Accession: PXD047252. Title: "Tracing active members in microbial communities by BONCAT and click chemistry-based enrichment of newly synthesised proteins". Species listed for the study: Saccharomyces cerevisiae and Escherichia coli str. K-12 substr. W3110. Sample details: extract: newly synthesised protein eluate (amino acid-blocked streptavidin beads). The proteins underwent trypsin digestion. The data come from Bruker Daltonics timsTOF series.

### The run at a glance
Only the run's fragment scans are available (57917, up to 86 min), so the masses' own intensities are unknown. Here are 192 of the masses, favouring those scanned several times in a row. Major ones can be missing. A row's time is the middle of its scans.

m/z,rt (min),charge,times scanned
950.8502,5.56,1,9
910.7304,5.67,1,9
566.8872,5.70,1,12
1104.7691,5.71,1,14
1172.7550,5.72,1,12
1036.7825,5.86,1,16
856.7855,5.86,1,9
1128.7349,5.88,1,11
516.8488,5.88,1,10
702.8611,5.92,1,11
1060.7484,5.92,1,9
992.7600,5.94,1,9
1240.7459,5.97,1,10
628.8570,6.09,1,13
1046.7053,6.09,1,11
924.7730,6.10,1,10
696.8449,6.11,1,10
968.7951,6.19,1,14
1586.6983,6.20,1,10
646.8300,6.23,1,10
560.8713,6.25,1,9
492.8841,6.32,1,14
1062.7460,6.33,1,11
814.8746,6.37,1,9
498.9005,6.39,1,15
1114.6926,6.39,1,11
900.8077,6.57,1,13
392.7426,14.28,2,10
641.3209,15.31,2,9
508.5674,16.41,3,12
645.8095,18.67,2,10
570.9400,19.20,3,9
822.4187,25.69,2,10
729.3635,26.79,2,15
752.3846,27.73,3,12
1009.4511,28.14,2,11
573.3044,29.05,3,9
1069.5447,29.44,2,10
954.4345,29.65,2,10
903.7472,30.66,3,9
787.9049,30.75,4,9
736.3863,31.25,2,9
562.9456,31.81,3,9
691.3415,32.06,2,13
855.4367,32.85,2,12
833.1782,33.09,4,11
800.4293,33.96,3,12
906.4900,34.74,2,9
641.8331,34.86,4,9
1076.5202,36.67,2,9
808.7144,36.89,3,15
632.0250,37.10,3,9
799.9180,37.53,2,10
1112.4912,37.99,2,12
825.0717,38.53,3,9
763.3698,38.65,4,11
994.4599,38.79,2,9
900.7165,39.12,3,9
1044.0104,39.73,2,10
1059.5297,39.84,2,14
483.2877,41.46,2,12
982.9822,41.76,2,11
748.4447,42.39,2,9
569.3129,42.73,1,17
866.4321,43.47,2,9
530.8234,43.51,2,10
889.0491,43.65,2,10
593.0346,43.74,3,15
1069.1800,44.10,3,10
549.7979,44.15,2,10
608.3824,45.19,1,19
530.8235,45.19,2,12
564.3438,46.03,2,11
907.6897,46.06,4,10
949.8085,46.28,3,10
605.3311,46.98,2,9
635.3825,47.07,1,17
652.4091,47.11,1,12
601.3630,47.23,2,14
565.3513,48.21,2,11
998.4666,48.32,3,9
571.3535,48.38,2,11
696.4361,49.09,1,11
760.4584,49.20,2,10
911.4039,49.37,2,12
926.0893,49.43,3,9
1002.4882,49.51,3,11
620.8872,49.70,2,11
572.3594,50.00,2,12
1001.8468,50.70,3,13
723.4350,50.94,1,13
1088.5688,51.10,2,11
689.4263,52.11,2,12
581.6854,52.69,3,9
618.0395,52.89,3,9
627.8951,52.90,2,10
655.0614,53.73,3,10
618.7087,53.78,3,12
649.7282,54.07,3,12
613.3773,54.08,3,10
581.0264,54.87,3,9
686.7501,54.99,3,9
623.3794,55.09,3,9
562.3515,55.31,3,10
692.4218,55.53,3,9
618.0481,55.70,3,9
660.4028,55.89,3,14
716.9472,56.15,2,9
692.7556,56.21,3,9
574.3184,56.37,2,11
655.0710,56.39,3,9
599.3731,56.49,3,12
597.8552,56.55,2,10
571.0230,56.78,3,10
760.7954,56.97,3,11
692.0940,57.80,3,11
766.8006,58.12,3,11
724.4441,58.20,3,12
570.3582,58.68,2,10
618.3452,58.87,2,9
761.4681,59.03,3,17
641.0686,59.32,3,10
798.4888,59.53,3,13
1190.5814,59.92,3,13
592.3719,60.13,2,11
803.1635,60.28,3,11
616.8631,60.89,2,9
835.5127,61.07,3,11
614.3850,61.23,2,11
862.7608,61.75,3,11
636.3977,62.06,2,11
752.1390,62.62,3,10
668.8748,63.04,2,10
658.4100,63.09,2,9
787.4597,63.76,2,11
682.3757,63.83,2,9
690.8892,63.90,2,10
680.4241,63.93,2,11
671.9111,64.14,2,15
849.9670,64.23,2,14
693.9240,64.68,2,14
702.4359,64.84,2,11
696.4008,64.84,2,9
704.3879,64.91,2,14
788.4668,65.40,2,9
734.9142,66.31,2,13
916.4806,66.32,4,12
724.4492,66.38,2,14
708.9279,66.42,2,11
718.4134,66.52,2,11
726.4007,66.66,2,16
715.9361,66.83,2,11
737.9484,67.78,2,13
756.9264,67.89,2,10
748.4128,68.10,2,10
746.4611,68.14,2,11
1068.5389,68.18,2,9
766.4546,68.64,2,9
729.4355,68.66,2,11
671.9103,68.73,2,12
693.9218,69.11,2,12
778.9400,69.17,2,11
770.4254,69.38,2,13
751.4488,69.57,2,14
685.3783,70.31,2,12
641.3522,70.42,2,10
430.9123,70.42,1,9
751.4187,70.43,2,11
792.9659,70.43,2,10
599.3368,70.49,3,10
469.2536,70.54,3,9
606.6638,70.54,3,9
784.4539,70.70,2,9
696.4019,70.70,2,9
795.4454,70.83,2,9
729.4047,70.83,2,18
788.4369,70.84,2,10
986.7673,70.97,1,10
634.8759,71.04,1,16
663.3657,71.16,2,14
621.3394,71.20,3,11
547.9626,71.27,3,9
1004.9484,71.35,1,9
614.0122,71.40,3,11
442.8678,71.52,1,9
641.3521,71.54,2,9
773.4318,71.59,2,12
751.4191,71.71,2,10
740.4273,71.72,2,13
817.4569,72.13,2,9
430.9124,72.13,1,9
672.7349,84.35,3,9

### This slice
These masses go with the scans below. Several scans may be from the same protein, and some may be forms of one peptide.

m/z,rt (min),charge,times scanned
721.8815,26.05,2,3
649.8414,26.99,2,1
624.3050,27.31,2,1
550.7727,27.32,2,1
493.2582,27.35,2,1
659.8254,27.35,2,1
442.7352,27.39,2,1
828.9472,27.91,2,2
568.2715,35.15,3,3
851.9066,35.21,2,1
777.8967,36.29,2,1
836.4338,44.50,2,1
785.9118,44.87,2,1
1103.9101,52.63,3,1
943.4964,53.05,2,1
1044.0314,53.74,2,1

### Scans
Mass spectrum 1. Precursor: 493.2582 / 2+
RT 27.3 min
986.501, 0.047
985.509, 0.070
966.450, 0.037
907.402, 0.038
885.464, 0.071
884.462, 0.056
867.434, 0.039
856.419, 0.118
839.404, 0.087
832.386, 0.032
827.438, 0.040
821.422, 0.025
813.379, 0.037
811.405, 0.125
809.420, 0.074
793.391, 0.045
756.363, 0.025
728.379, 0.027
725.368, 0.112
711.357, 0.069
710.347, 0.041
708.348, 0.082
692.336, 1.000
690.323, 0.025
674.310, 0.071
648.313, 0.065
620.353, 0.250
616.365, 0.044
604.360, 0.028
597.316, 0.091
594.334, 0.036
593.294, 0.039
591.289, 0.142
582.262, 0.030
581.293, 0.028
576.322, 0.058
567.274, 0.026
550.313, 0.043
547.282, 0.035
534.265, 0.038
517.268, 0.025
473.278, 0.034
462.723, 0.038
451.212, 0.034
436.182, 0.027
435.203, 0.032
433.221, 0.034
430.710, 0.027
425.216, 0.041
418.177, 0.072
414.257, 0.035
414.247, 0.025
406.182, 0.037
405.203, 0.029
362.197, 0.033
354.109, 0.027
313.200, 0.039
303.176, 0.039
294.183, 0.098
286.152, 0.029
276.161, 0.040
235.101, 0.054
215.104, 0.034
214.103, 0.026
Putative peptide: TGVRYDFK - 0.99
From: Tryptophanase (tnaA, P0A853)
What each peak is: 692.336 (b6), 811.405 (a7), 294.183 (y2), 839.404 (b7), 809.420 (y6-H2O), 985.509 (precursor), 884.462 (y7), 827.438 (y6), 867.434 (y7-NH3), 313.200 (internal-GVR), 534.265 (internal-VRYD), 728.379 (y5), 414.247 (b4)

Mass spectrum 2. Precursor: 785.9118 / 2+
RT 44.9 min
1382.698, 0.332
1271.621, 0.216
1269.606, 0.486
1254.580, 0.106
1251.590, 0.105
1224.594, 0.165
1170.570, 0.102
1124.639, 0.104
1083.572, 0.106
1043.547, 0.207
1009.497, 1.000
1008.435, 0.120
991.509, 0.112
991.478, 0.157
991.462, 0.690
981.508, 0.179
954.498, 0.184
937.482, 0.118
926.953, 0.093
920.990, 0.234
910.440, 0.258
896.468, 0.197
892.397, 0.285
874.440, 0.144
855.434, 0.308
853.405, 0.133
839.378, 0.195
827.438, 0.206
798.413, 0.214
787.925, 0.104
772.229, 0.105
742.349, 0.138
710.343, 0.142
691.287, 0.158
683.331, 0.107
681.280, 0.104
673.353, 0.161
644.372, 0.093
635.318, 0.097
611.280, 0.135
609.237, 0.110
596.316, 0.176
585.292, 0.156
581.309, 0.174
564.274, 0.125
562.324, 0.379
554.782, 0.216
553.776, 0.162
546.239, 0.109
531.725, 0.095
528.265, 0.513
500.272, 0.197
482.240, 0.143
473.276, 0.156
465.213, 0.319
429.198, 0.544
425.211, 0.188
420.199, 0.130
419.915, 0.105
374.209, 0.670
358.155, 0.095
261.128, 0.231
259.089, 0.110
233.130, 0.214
Putative peptide: GIEEVGPNNVPYIVA - 0.99
From: Tryptophanase (tnaA, P0A853)
What each peak is: 1009.497 (b10), 374.209 (internal-PYI), 429.198 (b4), 528.265 (b5), 1269.606 (b12), 562.324 (y5), 1382.698 (b13), 910.440 (b9), 1043.547 (y10), 500.272 (a5), 991.478 (b10-H2O), 473.276 (internal-VPYI), 585.292 (b6), 1251.590 (b12-H2O)

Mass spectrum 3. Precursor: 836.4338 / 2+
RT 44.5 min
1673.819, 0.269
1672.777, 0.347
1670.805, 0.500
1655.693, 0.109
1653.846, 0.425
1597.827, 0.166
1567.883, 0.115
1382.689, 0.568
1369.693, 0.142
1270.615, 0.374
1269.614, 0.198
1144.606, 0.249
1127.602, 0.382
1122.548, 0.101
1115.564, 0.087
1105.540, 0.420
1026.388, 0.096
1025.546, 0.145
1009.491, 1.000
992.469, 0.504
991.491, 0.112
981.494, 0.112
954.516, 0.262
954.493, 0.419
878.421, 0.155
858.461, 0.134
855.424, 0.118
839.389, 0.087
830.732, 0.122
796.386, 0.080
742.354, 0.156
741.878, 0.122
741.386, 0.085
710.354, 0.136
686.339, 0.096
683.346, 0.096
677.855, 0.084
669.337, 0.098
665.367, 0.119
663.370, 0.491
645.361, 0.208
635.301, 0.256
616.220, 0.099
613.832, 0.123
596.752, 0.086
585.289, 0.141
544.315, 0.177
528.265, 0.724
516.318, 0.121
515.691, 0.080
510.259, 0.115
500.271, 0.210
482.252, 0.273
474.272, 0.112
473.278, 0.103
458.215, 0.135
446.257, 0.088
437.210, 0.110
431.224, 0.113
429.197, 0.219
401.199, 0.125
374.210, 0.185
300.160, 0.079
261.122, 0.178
Compared with scan 2, the neutral mass is about 101.04 Da heavier. Recurring here: that scan's b4, b5, b6, b10, b12 and b13. Shifted by that mass: that scan's y5 to 663.370 (y6 here), y10 to 1144.606 (y11 here).
Putative peptide: GIEEVGPNNVPYIVAT - 0.99
From: Tryptophanase (tnaA, P0A853)
What each peak is: 1009.491 (b10), 528.265 (b5), 1382.689 (b13), 992.469 (b10-NH3), 663.370 (y6), 1144.606 (y11), 429.197 (b4), 500.271 (a5), 645.361 (y6-H2O), 1269.614 (b12), 374.210 (internal-PYI), 544.315 (internal-PYIVA), 1597.827 (y15-NH3), 585.289 (b6), 858.461 (y8-H2O), 510.259 (b5-H2O), 981.494 (a10), 991.491 (b10-H2O), 473.278 (internal-VPYI), 796.386 (b8), 300.160 (b3)

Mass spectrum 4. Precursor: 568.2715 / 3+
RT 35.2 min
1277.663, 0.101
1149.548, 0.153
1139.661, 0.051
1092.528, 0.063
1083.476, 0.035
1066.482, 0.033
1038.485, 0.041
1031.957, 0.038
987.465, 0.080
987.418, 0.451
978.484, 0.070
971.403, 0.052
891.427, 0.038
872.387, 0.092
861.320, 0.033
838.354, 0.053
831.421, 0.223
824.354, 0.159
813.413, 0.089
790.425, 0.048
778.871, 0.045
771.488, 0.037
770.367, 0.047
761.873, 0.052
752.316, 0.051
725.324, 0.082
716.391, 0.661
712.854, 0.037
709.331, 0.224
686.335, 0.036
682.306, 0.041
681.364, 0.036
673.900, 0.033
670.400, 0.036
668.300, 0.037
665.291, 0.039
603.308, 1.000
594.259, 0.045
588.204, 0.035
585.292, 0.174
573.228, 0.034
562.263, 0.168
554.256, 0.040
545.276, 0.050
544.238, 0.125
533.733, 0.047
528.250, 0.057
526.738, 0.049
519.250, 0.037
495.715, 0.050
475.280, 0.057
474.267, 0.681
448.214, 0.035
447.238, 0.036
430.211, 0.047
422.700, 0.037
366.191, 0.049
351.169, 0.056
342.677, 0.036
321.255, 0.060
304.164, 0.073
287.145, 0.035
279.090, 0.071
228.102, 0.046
Putative peptide: YDFKGNFDLEGLER - 0.99
From: Tryptophanase (tnaA, P0A853)
What each peak is: 603.308 (y5), 474.267 (y4), 716.391 (y6), 987.418 (b8), 831.421 (y7), 585.292 (y5-H2O), 562.263 (precursor-H2O+++), 1149.548 (y10), 1277.663 (y11), 872.387 (b7), 813.413 (y7-H2O), 725.324 (b6), 304.164 (y2), 978.484 (y8), 1092.528 (y9), 770.367 (y13++), 594.259 (b5-NH3), 554.256 (b4), 712.854 (y12++), 448.214 (internal-DFKG), 1083.476 (b9-NH3)

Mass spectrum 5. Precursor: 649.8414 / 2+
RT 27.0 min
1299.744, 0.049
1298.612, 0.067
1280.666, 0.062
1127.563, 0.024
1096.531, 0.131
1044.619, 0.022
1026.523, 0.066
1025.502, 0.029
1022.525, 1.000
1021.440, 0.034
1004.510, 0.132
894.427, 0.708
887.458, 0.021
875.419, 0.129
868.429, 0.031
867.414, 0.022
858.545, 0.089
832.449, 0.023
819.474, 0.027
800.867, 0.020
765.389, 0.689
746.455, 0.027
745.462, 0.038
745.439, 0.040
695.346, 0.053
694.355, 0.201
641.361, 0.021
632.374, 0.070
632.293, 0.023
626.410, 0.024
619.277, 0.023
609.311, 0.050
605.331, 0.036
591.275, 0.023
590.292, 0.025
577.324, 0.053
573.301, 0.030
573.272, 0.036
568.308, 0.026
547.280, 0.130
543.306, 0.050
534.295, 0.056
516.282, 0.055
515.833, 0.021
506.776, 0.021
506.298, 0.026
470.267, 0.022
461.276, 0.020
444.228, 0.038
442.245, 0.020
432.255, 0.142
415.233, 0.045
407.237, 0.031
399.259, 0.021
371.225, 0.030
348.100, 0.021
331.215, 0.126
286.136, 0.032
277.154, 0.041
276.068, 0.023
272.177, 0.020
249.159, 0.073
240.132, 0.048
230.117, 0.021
Putative peptide: YIKEAFDTGVR - 0.99
From: Tryptophanase (tnaA, P0A853)
What each peak is: 1022.525 (y9), 894.427 (y8), 765.389 (y7), 694.355 (y6), 432.255 (y4), 1004.510 (y9-H2O), 547.280 (y5), 331.215 (y3), 249.159 (a2), 534.295 (b4), 516.282 (b4-H2O), 415.233 (y4-NH3), 277.154 (b2), 605.331 (b5), 1025.502 (b9), 506.298 (a4), 568.308 (y10++), 867.414 (b7)

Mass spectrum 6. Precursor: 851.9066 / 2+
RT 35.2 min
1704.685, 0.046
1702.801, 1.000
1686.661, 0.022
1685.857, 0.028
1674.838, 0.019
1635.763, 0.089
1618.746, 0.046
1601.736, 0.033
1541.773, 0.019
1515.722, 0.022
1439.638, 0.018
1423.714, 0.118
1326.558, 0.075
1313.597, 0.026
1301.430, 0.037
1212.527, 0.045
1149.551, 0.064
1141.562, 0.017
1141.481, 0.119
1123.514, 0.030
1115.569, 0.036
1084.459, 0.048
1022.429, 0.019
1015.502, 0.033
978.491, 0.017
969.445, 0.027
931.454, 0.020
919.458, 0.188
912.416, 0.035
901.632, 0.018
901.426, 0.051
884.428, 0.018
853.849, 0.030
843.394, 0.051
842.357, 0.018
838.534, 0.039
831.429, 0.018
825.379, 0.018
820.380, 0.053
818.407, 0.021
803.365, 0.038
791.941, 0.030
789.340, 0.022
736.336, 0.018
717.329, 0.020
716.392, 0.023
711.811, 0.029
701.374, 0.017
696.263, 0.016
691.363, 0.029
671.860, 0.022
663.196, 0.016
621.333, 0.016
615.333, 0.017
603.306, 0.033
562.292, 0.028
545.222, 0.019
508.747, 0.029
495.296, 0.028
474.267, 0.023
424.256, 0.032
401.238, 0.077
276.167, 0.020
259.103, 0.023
The same neutral mass as scan 4, in a different charge state and at about the same time. The peaks in common include scan 4's y4, y5, y6, y7, y8 and y10.
Putative peptide: YDFKGNFDLEGLER - 0.90
From: Tryptophanase (tnaA, P0A853)
What each peak is: 1702.801 (precursor), 1149.551 (y10), 843.394 (precursor-NH3++), 1212.527 (b10-NH3), 603.306 (y5), 474.267 (y4), 716.392 (y6), 831.429 (y7), 978.491 (y8)

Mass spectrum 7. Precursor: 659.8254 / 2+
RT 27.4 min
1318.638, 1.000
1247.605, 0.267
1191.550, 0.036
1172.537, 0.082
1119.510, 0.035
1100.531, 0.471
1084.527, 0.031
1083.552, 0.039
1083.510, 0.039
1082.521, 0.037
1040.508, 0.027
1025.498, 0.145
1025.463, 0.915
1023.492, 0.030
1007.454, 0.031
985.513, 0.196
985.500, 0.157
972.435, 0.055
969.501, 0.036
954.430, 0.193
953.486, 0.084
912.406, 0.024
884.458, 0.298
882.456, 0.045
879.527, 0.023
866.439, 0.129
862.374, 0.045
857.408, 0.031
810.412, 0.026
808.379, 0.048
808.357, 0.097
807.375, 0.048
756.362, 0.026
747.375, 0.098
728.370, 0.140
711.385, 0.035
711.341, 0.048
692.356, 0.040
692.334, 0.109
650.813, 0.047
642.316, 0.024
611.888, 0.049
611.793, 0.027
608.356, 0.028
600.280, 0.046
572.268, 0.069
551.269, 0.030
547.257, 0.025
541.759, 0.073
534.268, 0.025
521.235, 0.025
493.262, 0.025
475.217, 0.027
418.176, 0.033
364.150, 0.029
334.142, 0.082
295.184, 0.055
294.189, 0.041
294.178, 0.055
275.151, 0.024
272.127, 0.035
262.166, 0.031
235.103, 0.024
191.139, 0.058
Relative to scan 1, the neutral mass is about 333.13 Da heavier. Recurring here: scan 1's y2, y5 and y7. Moved by the same mass: scan 1's b4 to 747.375 (b7 here), b6 to 1025.463 (b9 here), b7 to 1172.537 (b10 here).
Putative peptide: AFDTGVRYDFK - 0.99
From: Tryptophanase (tnaA, P0A853)
What each peak is: 1318.638 (precursor), 1025.463 (b9), 1100.531 (y9), 884.458 (y7), 1247.605 (y10), 985.513 (y8), 728.370 (y5), 866.439 (y7-H2O), 747.375 (b7), 334.142 (b3), 1172.537 (b10), 541.759 (y9-H2O++), 572.268 (y4), 294.178 (y2), 711.341 (y5-NH3), 650.813 (precursor-H2O++), 1083.510 (y9-NH3), 1082.521 (y9-H2O), 1007.454 (b9-H2O), 364.150 (internal-FDT), 810.412 (y6-NH3), 534.268 (internal-VRYD), 493.262 (y8++)

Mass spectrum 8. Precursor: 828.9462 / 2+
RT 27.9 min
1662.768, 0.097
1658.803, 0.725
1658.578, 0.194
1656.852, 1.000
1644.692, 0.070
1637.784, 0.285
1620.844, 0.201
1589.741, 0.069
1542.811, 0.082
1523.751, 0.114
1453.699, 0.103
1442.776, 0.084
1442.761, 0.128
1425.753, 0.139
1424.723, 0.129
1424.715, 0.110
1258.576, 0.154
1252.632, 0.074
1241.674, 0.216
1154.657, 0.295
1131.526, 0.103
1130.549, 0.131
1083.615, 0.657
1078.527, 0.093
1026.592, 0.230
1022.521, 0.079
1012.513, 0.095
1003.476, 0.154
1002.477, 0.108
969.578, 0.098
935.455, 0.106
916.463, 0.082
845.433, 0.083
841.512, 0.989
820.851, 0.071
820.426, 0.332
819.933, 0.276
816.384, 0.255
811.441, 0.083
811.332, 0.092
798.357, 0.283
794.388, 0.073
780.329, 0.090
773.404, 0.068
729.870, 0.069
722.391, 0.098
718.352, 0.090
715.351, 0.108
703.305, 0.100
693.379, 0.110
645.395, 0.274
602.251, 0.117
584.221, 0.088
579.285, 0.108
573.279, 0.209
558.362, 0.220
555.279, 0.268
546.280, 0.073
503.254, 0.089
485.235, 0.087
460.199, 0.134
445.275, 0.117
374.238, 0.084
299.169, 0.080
Putative peptide: ITSNSAGGQPVSLANLK - 0.99
From: Tryptophanase (tnaA, P0A853)
What each peak is: 841.512 (y8), 1083.615 (y11), 820.426 (precursor-NH3++), 1154.657 (y12), 819.933 (precursor-H2O++), 645.395 (y6), 816.384 (b9), 1026.592 (y10), 558.362 (y5), 1241.674 (y13), 1425.753 (y15-NH3), 1424.723 (y15-H2O), 1442.761 (y15), 445.275 (y4), 969.578 (y9), 1012.513 (b11), 503.254 (b5), 485.235 (b5-H2O), 374.238 (y3)

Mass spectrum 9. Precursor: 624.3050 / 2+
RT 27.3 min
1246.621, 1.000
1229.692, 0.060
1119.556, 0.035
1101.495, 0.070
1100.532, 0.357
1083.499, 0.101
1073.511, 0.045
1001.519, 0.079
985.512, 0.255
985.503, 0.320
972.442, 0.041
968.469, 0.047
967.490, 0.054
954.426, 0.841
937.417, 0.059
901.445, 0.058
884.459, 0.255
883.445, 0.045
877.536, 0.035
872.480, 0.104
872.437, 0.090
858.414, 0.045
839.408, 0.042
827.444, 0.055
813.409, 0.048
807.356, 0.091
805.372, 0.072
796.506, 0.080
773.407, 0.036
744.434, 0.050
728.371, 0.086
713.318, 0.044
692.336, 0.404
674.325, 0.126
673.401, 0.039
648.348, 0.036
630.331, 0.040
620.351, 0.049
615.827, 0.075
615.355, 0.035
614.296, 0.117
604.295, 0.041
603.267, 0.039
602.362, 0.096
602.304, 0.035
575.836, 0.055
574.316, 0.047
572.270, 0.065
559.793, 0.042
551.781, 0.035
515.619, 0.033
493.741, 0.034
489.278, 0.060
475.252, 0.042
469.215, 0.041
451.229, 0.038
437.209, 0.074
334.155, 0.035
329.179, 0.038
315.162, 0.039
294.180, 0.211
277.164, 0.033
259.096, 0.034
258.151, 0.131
Compared with scan 7, this peptide measures about 71.04 Da lighter. Shared peaks include that scan's y2, y4, y5, y7, y8 and y9. Moved by the same mass: that scan's b9 to 954.426 (b8 here), b10 to 1101.495 (b9 here).
Putative peptide: FDTGVRYDFK - 0.99
From: Tryptophanase (tnaA, P0A853)
What each peak is: 954.426 (b8), 1100.532 (y9), 884.459 (y7), 985.512 (y8), 294.180 (y2), 728.371 (y5), 1101.495 (b9), 572.270 (y4), 827.444 (y6), 967.490 (y8-H2O), 839.408 (b7)

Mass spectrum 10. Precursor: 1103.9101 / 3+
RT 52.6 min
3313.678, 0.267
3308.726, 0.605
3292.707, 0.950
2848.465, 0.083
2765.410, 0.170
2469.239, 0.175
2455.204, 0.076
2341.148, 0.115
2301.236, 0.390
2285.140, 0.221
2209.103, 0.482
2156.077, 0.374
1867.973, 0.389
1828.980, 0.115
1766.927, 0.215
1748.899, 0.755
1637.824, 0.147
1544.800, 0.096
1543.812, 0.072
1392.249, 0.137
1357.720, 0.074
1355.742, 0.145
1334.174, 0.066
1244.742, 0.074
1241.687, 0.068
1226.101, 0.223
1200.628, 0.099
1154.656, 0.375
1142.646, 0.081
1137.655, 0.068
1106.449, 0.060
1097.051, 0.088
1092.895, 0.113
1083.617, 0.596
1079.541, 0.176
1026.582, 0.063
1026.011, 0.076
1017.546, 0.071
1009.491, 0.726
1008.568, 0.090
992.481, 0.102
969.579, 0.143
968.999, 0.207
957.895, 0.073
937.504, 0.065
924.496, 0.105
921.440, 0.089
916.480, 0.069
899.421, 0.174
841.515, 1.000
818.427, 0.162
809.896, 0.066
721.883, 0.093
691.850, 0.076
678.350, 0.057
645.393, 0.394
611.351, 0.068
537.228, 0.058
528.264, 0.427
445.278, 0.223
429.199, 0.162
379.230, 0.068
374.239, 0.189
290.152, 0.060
Against scan 3, the neutral mass is about 1637.86 Da heavier. Recurring here: scan 3's b4, b5 and b10. Shifted by that mass: that scan's y6 to 2301.236 (y23 here).
Putative peptide: GIEEVGPNNVPYIVATITSNSAGGQPVSLANLK - 0.99
From: Tryptophanase (tnaA, P0A853)
What each peak is: 841.515 (y8), 1748.899 (b17-H2O), 1009.491 (b10), 1083.617 (y11), 2209.103 (b22-H2O), 528.264 (b5), 645.393 (y6), 2301.236 (y23), 1867.973 (b18), 1154.656 (y12), 2156.077 (b21), 445.278 (y4), 1766.927 (b17), 374.239 (y3), 2469.239 (b25), 2765.410 (y28-NH3), 429.199 (b4), 1355.742 (y14), 969.579 (y9), 1828.980 (y19), 2341.148 (b24), 992.481 (b10-NH3), 721.883 (y15++), 1008.568 (y10-H2O), 2848.465 (b29-NH3), 1543.812 (y16), 1241.687 (y13), 1026.582 (y10)

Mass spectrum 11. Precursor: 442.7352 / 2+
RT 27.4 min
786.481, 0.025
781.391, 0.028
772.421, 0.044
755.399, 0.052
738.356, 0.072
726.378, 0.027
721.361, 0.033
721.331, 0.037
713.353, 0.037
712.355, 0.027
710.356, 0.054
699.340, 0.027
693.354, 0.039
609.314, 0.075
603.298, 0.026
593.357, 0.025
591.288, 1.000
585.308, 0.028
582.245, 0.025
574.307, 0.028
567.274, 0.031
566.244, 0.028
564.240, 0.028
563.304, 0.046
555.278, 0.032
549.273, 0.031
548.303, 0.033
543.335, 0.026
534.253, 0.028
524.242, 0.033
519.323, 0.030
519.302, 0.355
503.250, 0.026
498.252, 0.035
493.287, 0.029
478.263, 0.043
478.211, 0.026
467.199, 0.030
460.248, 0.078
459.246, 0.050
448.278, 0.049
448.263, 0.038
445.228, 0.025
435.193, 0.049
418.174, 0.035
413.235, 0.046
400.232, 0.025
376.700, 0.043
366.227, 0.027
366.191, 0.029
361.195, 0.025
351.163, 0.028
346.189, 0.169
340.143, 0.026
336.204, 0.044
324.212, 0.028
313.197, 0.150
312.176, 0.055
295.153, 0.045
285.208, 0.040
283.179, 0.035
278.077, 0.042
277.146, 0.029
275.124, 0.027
Relative to scan 1, the neutral mass is about 101.05 Da lighter. Shifted by that mass: that scan's b4 to 313.197 (b3 here), b6 to 591.288 (b5 here), b7 to 738.356 (b6 here).
Putative peptide: GVRYDFK - 0.50
From: Tryptophanase (tnaA, P0A853), if the peptide is right
What each peak is: 591.288 (b5), 313.197 (b3), 738.356 (b6), 710.356 (y5-H2O), 285.208 (a3), 721.331 (b6-NH3)

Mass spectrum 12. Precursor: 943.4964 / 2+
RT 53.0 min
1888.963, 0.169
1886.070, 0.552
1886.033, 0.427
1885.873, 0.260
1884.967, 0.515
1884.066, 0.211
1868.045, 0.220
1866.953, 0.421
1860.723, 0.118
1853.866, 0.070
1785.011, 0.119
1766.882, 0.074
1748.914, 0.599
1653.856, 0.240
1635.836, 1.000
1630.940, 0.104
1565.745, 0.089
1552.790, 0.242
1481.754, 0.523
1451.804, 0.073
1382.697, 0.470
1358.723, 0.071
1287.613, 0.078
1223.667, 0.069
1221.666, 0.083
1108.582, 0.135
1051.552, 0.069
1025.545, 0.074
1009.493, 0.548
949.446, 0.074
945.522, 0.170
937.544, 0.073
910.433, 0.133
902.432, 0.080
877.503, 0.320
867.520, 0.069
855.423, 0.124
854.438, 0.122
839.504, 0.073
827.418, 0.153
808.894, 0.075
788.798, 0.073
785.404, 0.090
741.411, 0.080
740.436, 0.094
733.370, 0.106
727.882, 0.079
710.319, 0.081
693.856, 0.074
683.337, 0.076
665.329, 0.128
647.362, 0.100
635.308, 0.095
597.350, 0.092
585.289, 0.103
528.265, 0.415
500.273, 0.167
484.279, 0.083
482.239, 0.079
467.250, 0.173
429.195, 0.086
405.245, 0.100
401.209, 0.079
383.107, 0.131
Compared with scan 3, the neutral mass is about 214.13 Da heavier. The peaks in common include scan 3's b4, b5, b6, b10 and b13. Shifted by that mass: scan 3's y6 to 877.503 (y8 here), y11 to 1358.723 (y13 here).
Putative peptide: GIEEVGPNNVPYIVATIT - 0.99
From: Tryptophanase (tnaA, P0A853)
What each peak is: 1635.836 (b16-H2O), 1748.914 (b17-H2O), 1009.493 (b10), 1481.754 (b14), 1382.697 (b13), 528.265 (b5), 877.503 (y8), 1552.790 (b15), 1653.856 (b16), 500.273 (a5), 910.433 (b9), 585.289 (b6), 429.195 (b4), 1358.723 (y13)

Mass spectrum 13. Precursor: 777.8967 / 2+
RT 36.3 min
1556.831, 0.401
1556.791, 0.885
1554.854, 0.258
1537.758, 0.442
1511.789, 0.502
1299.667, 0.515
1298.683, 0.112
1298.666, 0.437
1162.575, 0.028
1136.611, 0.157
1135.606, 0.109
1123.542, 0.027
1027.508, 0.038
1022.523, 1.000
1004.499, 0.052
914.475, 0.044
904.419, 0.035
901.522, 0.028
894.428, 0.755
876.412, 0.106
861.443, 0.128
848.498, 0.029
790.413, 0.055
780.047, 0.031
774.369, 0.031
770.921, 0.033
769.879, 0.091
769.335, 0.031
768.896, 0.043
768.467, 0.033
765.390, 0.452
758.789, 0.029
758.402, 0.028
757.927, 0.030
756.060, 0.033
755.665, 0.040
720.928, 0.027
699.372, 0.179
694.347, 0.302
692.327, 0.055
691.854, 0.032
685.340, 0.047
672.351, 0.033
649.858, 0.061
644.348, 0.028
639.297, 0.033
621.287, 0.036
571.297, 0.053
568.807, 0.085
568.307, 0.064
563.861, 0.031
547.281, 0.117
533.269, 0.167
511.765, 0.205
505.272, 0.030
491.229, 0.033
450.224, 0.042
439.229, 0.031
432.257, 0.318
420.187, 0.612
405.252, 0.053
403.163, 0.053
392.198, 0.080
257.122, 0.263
Relative to scan 5, the neutral mass is about 256.11 Da heavier. The peaks in common include that scan's y4, y5, y6, y7, y8, y9 and y10++. Shifted by that mass: that scan's b2 to 533.269 (b4 here), b4 to 790.413 (b6 here), b5 to 861.443 (b7 here), b7 to 1123.542 (b9 here).
Putative peptide: [Carbamyl]-NVYIKEAFDTGVR - 0.85
From: Tryptophanase (tnaA, P0A853)
What each peak is: 1022.523 (y9), 894.428 (y8), 420.187 (b3), 1299.667 (y11 isotope), 765.390 (y7), 1298.666 (y11), 432.257 (y4), 694.347 (y6), 257.122 (b2), 511.765 (y9++), 699.372 (y12++), 533.269 (b4), 861.443 (b7), 547.281 (y5), 1135.606 (y10), 876.412 (y8-H2O), 568.807 (y10++ isotope), 568.307 (y10++), 790.413 (b6), 403.163 (b3-NH3), 768.896 (precursor-H2O++), 505.272 (a4), 1123.542 (b9)

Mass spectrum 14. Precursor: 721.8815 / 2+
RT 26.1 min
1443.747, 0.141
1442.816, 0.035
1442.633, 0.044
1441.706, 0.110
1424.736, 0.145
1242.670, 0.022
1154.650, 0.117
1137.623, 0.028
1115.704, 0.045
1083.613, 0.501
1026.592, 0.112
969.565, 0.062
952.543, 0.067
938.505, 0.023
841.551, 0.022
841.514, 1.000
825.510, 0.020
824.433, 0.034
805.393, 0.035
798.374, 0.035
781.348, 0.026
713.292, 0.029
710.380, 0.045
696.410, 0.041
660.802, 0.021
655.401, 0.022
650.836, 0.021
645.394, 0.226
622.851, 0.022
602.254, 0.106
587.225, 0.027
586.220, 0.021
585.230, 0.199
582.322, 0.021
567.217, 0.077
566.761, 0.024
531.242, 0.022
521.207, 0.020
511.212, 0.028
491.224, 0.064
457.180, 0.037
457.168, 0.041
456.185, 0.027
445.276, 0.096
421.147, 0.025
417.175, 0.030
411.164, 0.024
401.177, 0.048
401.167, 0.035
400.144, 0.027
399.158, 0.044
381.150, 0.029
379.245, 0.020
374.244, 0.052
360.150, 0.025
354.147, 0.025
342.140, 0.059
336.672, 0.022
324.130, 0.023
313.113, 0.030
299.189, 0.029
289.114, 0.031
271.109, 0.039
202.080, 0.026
Relative to scan 8, the neutral mass is about 214.13 Da lighter. Shared peaks include scan 8's y3, y4, y6, y8, y9, y10, y11 and y12. Shifted by that mass: scan 8's b9 to 602.254 (b7 here), b11 to 798.374 (b9 here).
Putative peptide: SNSAGGQPVSLANLK - 0.99
From: Tryptophanase (tnaA, P0A853)
What each peak is: 841.514 (y8), 1083.613 (y11), 645.394 (y6), 585.230 (b7-NH3), 1154.650 (y12), 1026.592 (y10), 602.254 (b7), 445.276 (y4), 952.543 (y9-NH3), 969.565 (y9), 342.140 (b4-H2O), 374.244 (y3), 399.158 (b5-H2O), 457.168 (b6-NH3), 798.374 (b9), 289.114 (b3), 417.175 (b5), 1137.623 (y12-NH3), 400.144 (b5-NH3), 456.185 (b6-H2O), 781.348 (b9-NH3), 202.080 (b2), 360.150 (b4), 582.322 (internal-PVSLAN)

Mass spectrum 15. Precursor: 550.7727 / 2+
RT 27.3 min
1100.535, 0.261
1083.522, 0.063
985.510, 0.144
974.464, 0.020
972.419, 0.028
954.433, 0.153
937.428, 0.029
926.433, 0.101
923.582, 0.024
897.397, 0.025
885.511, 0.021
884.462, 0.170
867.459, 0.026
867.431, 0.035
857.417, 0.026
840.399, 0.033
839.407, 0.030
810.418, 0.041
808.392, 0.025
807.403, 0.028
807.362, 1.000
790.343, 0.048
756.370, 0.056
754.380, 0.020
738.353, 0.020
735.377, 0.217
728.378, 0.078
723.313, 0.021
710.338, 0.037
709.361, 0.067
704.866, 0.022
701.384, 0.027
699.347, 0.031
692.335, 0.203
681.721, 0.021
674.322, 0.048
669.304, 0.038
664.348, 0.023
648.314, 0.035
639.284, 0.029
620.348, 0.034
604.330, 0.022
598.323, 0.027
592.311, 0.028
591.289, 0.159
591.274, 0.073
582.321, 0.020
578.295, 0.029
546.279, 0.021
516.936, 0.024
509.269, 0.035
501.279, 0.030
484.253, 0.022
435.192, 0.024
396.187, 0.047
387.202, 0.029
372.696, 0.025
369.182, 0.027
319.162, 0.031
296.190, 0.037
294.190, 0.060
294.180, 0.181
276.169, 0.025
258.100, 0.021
Relative to scan 1, the neutral mass is about 115.03 Da heavier. Shared peaks include scan 1's y2, y5 and y7. Moved by the same mass: that scan's b6 to 807.362 (b7 here), b7 to 954.433 (b8 here).
Putative peptide: DTGVRYDFK - 0.99
From: Tryptophanase (tnaA, P0A853)
What each peak is: 807.362 (b7), 1100.535 (precursor), 692.335 (b6), 294.180 (y2), 884.462 (y7), 954.433 (b8), 985.510 (y8), 926.433 (a8), 728.378 (y5), 674.322 (b6-H2O), 790.343 (b7-NH3), 810.418 (y6-NH3), 867.431 (y7-NH3), 276.169 (y2-H2O), 484.253 (y8-H2O++)

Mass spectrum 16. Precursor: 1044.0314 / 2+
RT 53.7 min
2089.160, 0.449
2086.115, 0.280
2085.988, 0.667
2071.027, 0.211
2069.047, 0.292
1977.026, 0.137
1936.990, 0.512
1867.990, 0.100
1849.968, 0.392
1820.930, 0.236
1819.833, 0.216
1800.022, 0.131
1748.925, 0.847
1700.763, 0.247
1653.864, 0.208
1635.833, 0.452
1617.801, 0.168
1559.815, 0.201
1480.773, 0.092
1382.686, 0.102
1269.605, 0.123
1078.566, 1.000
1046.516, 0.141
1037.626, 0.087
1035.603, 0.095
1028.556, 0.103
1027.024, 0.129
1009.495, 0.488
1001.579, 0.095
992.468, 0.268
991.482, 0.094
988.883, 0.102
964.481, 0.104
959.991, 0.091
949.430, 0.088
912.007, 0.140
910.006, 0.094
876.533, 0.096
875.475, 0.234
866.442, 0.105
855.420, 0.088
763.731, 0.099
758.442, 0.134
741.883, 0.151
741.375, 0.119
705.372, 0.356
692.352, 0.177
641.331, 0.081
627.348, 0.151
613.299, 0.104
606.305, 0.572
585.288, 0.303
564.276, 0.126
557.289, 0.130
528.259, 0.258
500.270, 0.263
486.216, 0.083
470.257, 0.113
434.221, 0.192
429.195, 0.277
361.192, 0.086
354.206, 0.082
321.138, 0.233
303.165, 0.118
Against scan 12, the neutral mass is about 201.07 Da heavier. Shared peaks include scan 12's b4, b5, b6, b10, b13 and b16. Moved by the same mass: scan 12's y8 to 1078.566 (y10 here), y13 to 1559.815 (y15 here).
Putative peptide: GIEEVGPNNVPYIVATITSN - 0.99
From: Tryptophanase (tnaA, P0A853)
What each peak is: 1078.566 (y10), 1748.925 (b17-H2O), 606.305 (y6), 1936.990 (b19-H2O), 1009.495 (b10), 1635.833 (b16-H2O), 1849.968 (b18-H2O), 705.372 (y7), 585.288 (b6), 429.195 (b4), 992.468 (b10-NH3), 500.270 (a5), 528.259 (b5), 321.138 (y3), 1653.864 (b16), 1559.815 (y15), 434.221 (y4), 557.289 (a6), 1269.605 (b12), 964.481 (y9-NH3), 1382.686 (b13), 1867.990 (b18), 991.482 (b10-H2O)

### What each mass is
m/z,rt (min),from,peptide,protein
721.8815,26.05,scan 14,SNSAGGQPVSLANLK,tnaA
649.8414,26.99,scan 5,YIKEAFDTGVR,tnaA
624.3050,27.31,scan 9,FDTGVRYDFK,tnaA
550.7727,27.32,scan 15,DTGVRYDFK,tnaA
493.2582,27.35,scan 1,TGVRYDFK,tnaA
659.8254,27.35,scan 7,AFDTGVRYDFK,tnaA
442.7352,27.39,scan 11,GVRYDFK (uncertain),"tnaA, if the peptide is right"
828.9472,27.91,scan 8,ITSNSAGGQPVSLANLK,tnaA
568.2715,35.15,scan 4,YDFKGNFDLEGLER,tnaA
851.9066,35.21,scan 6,YDFKGNFDLEGLER,tnaA
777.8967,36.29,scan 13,[Carbamyl]-NVYIKEAFDTGVR,tnaA
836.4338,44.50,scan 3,GIEEVGPNNVPYIVAT,tnaA
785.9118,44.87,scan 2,GIEEVGPNNVPYIVA,tnaA
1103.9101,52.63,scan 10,GIEEVGPNNVPYIVATITSNSAGGQPVSLANLK,tnaA
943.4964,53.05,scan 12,GIEEVGPNNVPYIVATIT,tnaA
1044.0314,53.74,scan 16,GIEEVGPNNVPYIVATITSN,tnaA

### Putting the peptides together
- Scans 1, 2, 3, 4, 5, 6, 7, 8, 9, 10, 12, 13, 14, 15 and 16: 14 peptides of Tryptophanase (tnaA, P0A853). These scans cover residues 152-211 of its 471 residues. Scan 11 may belong here too.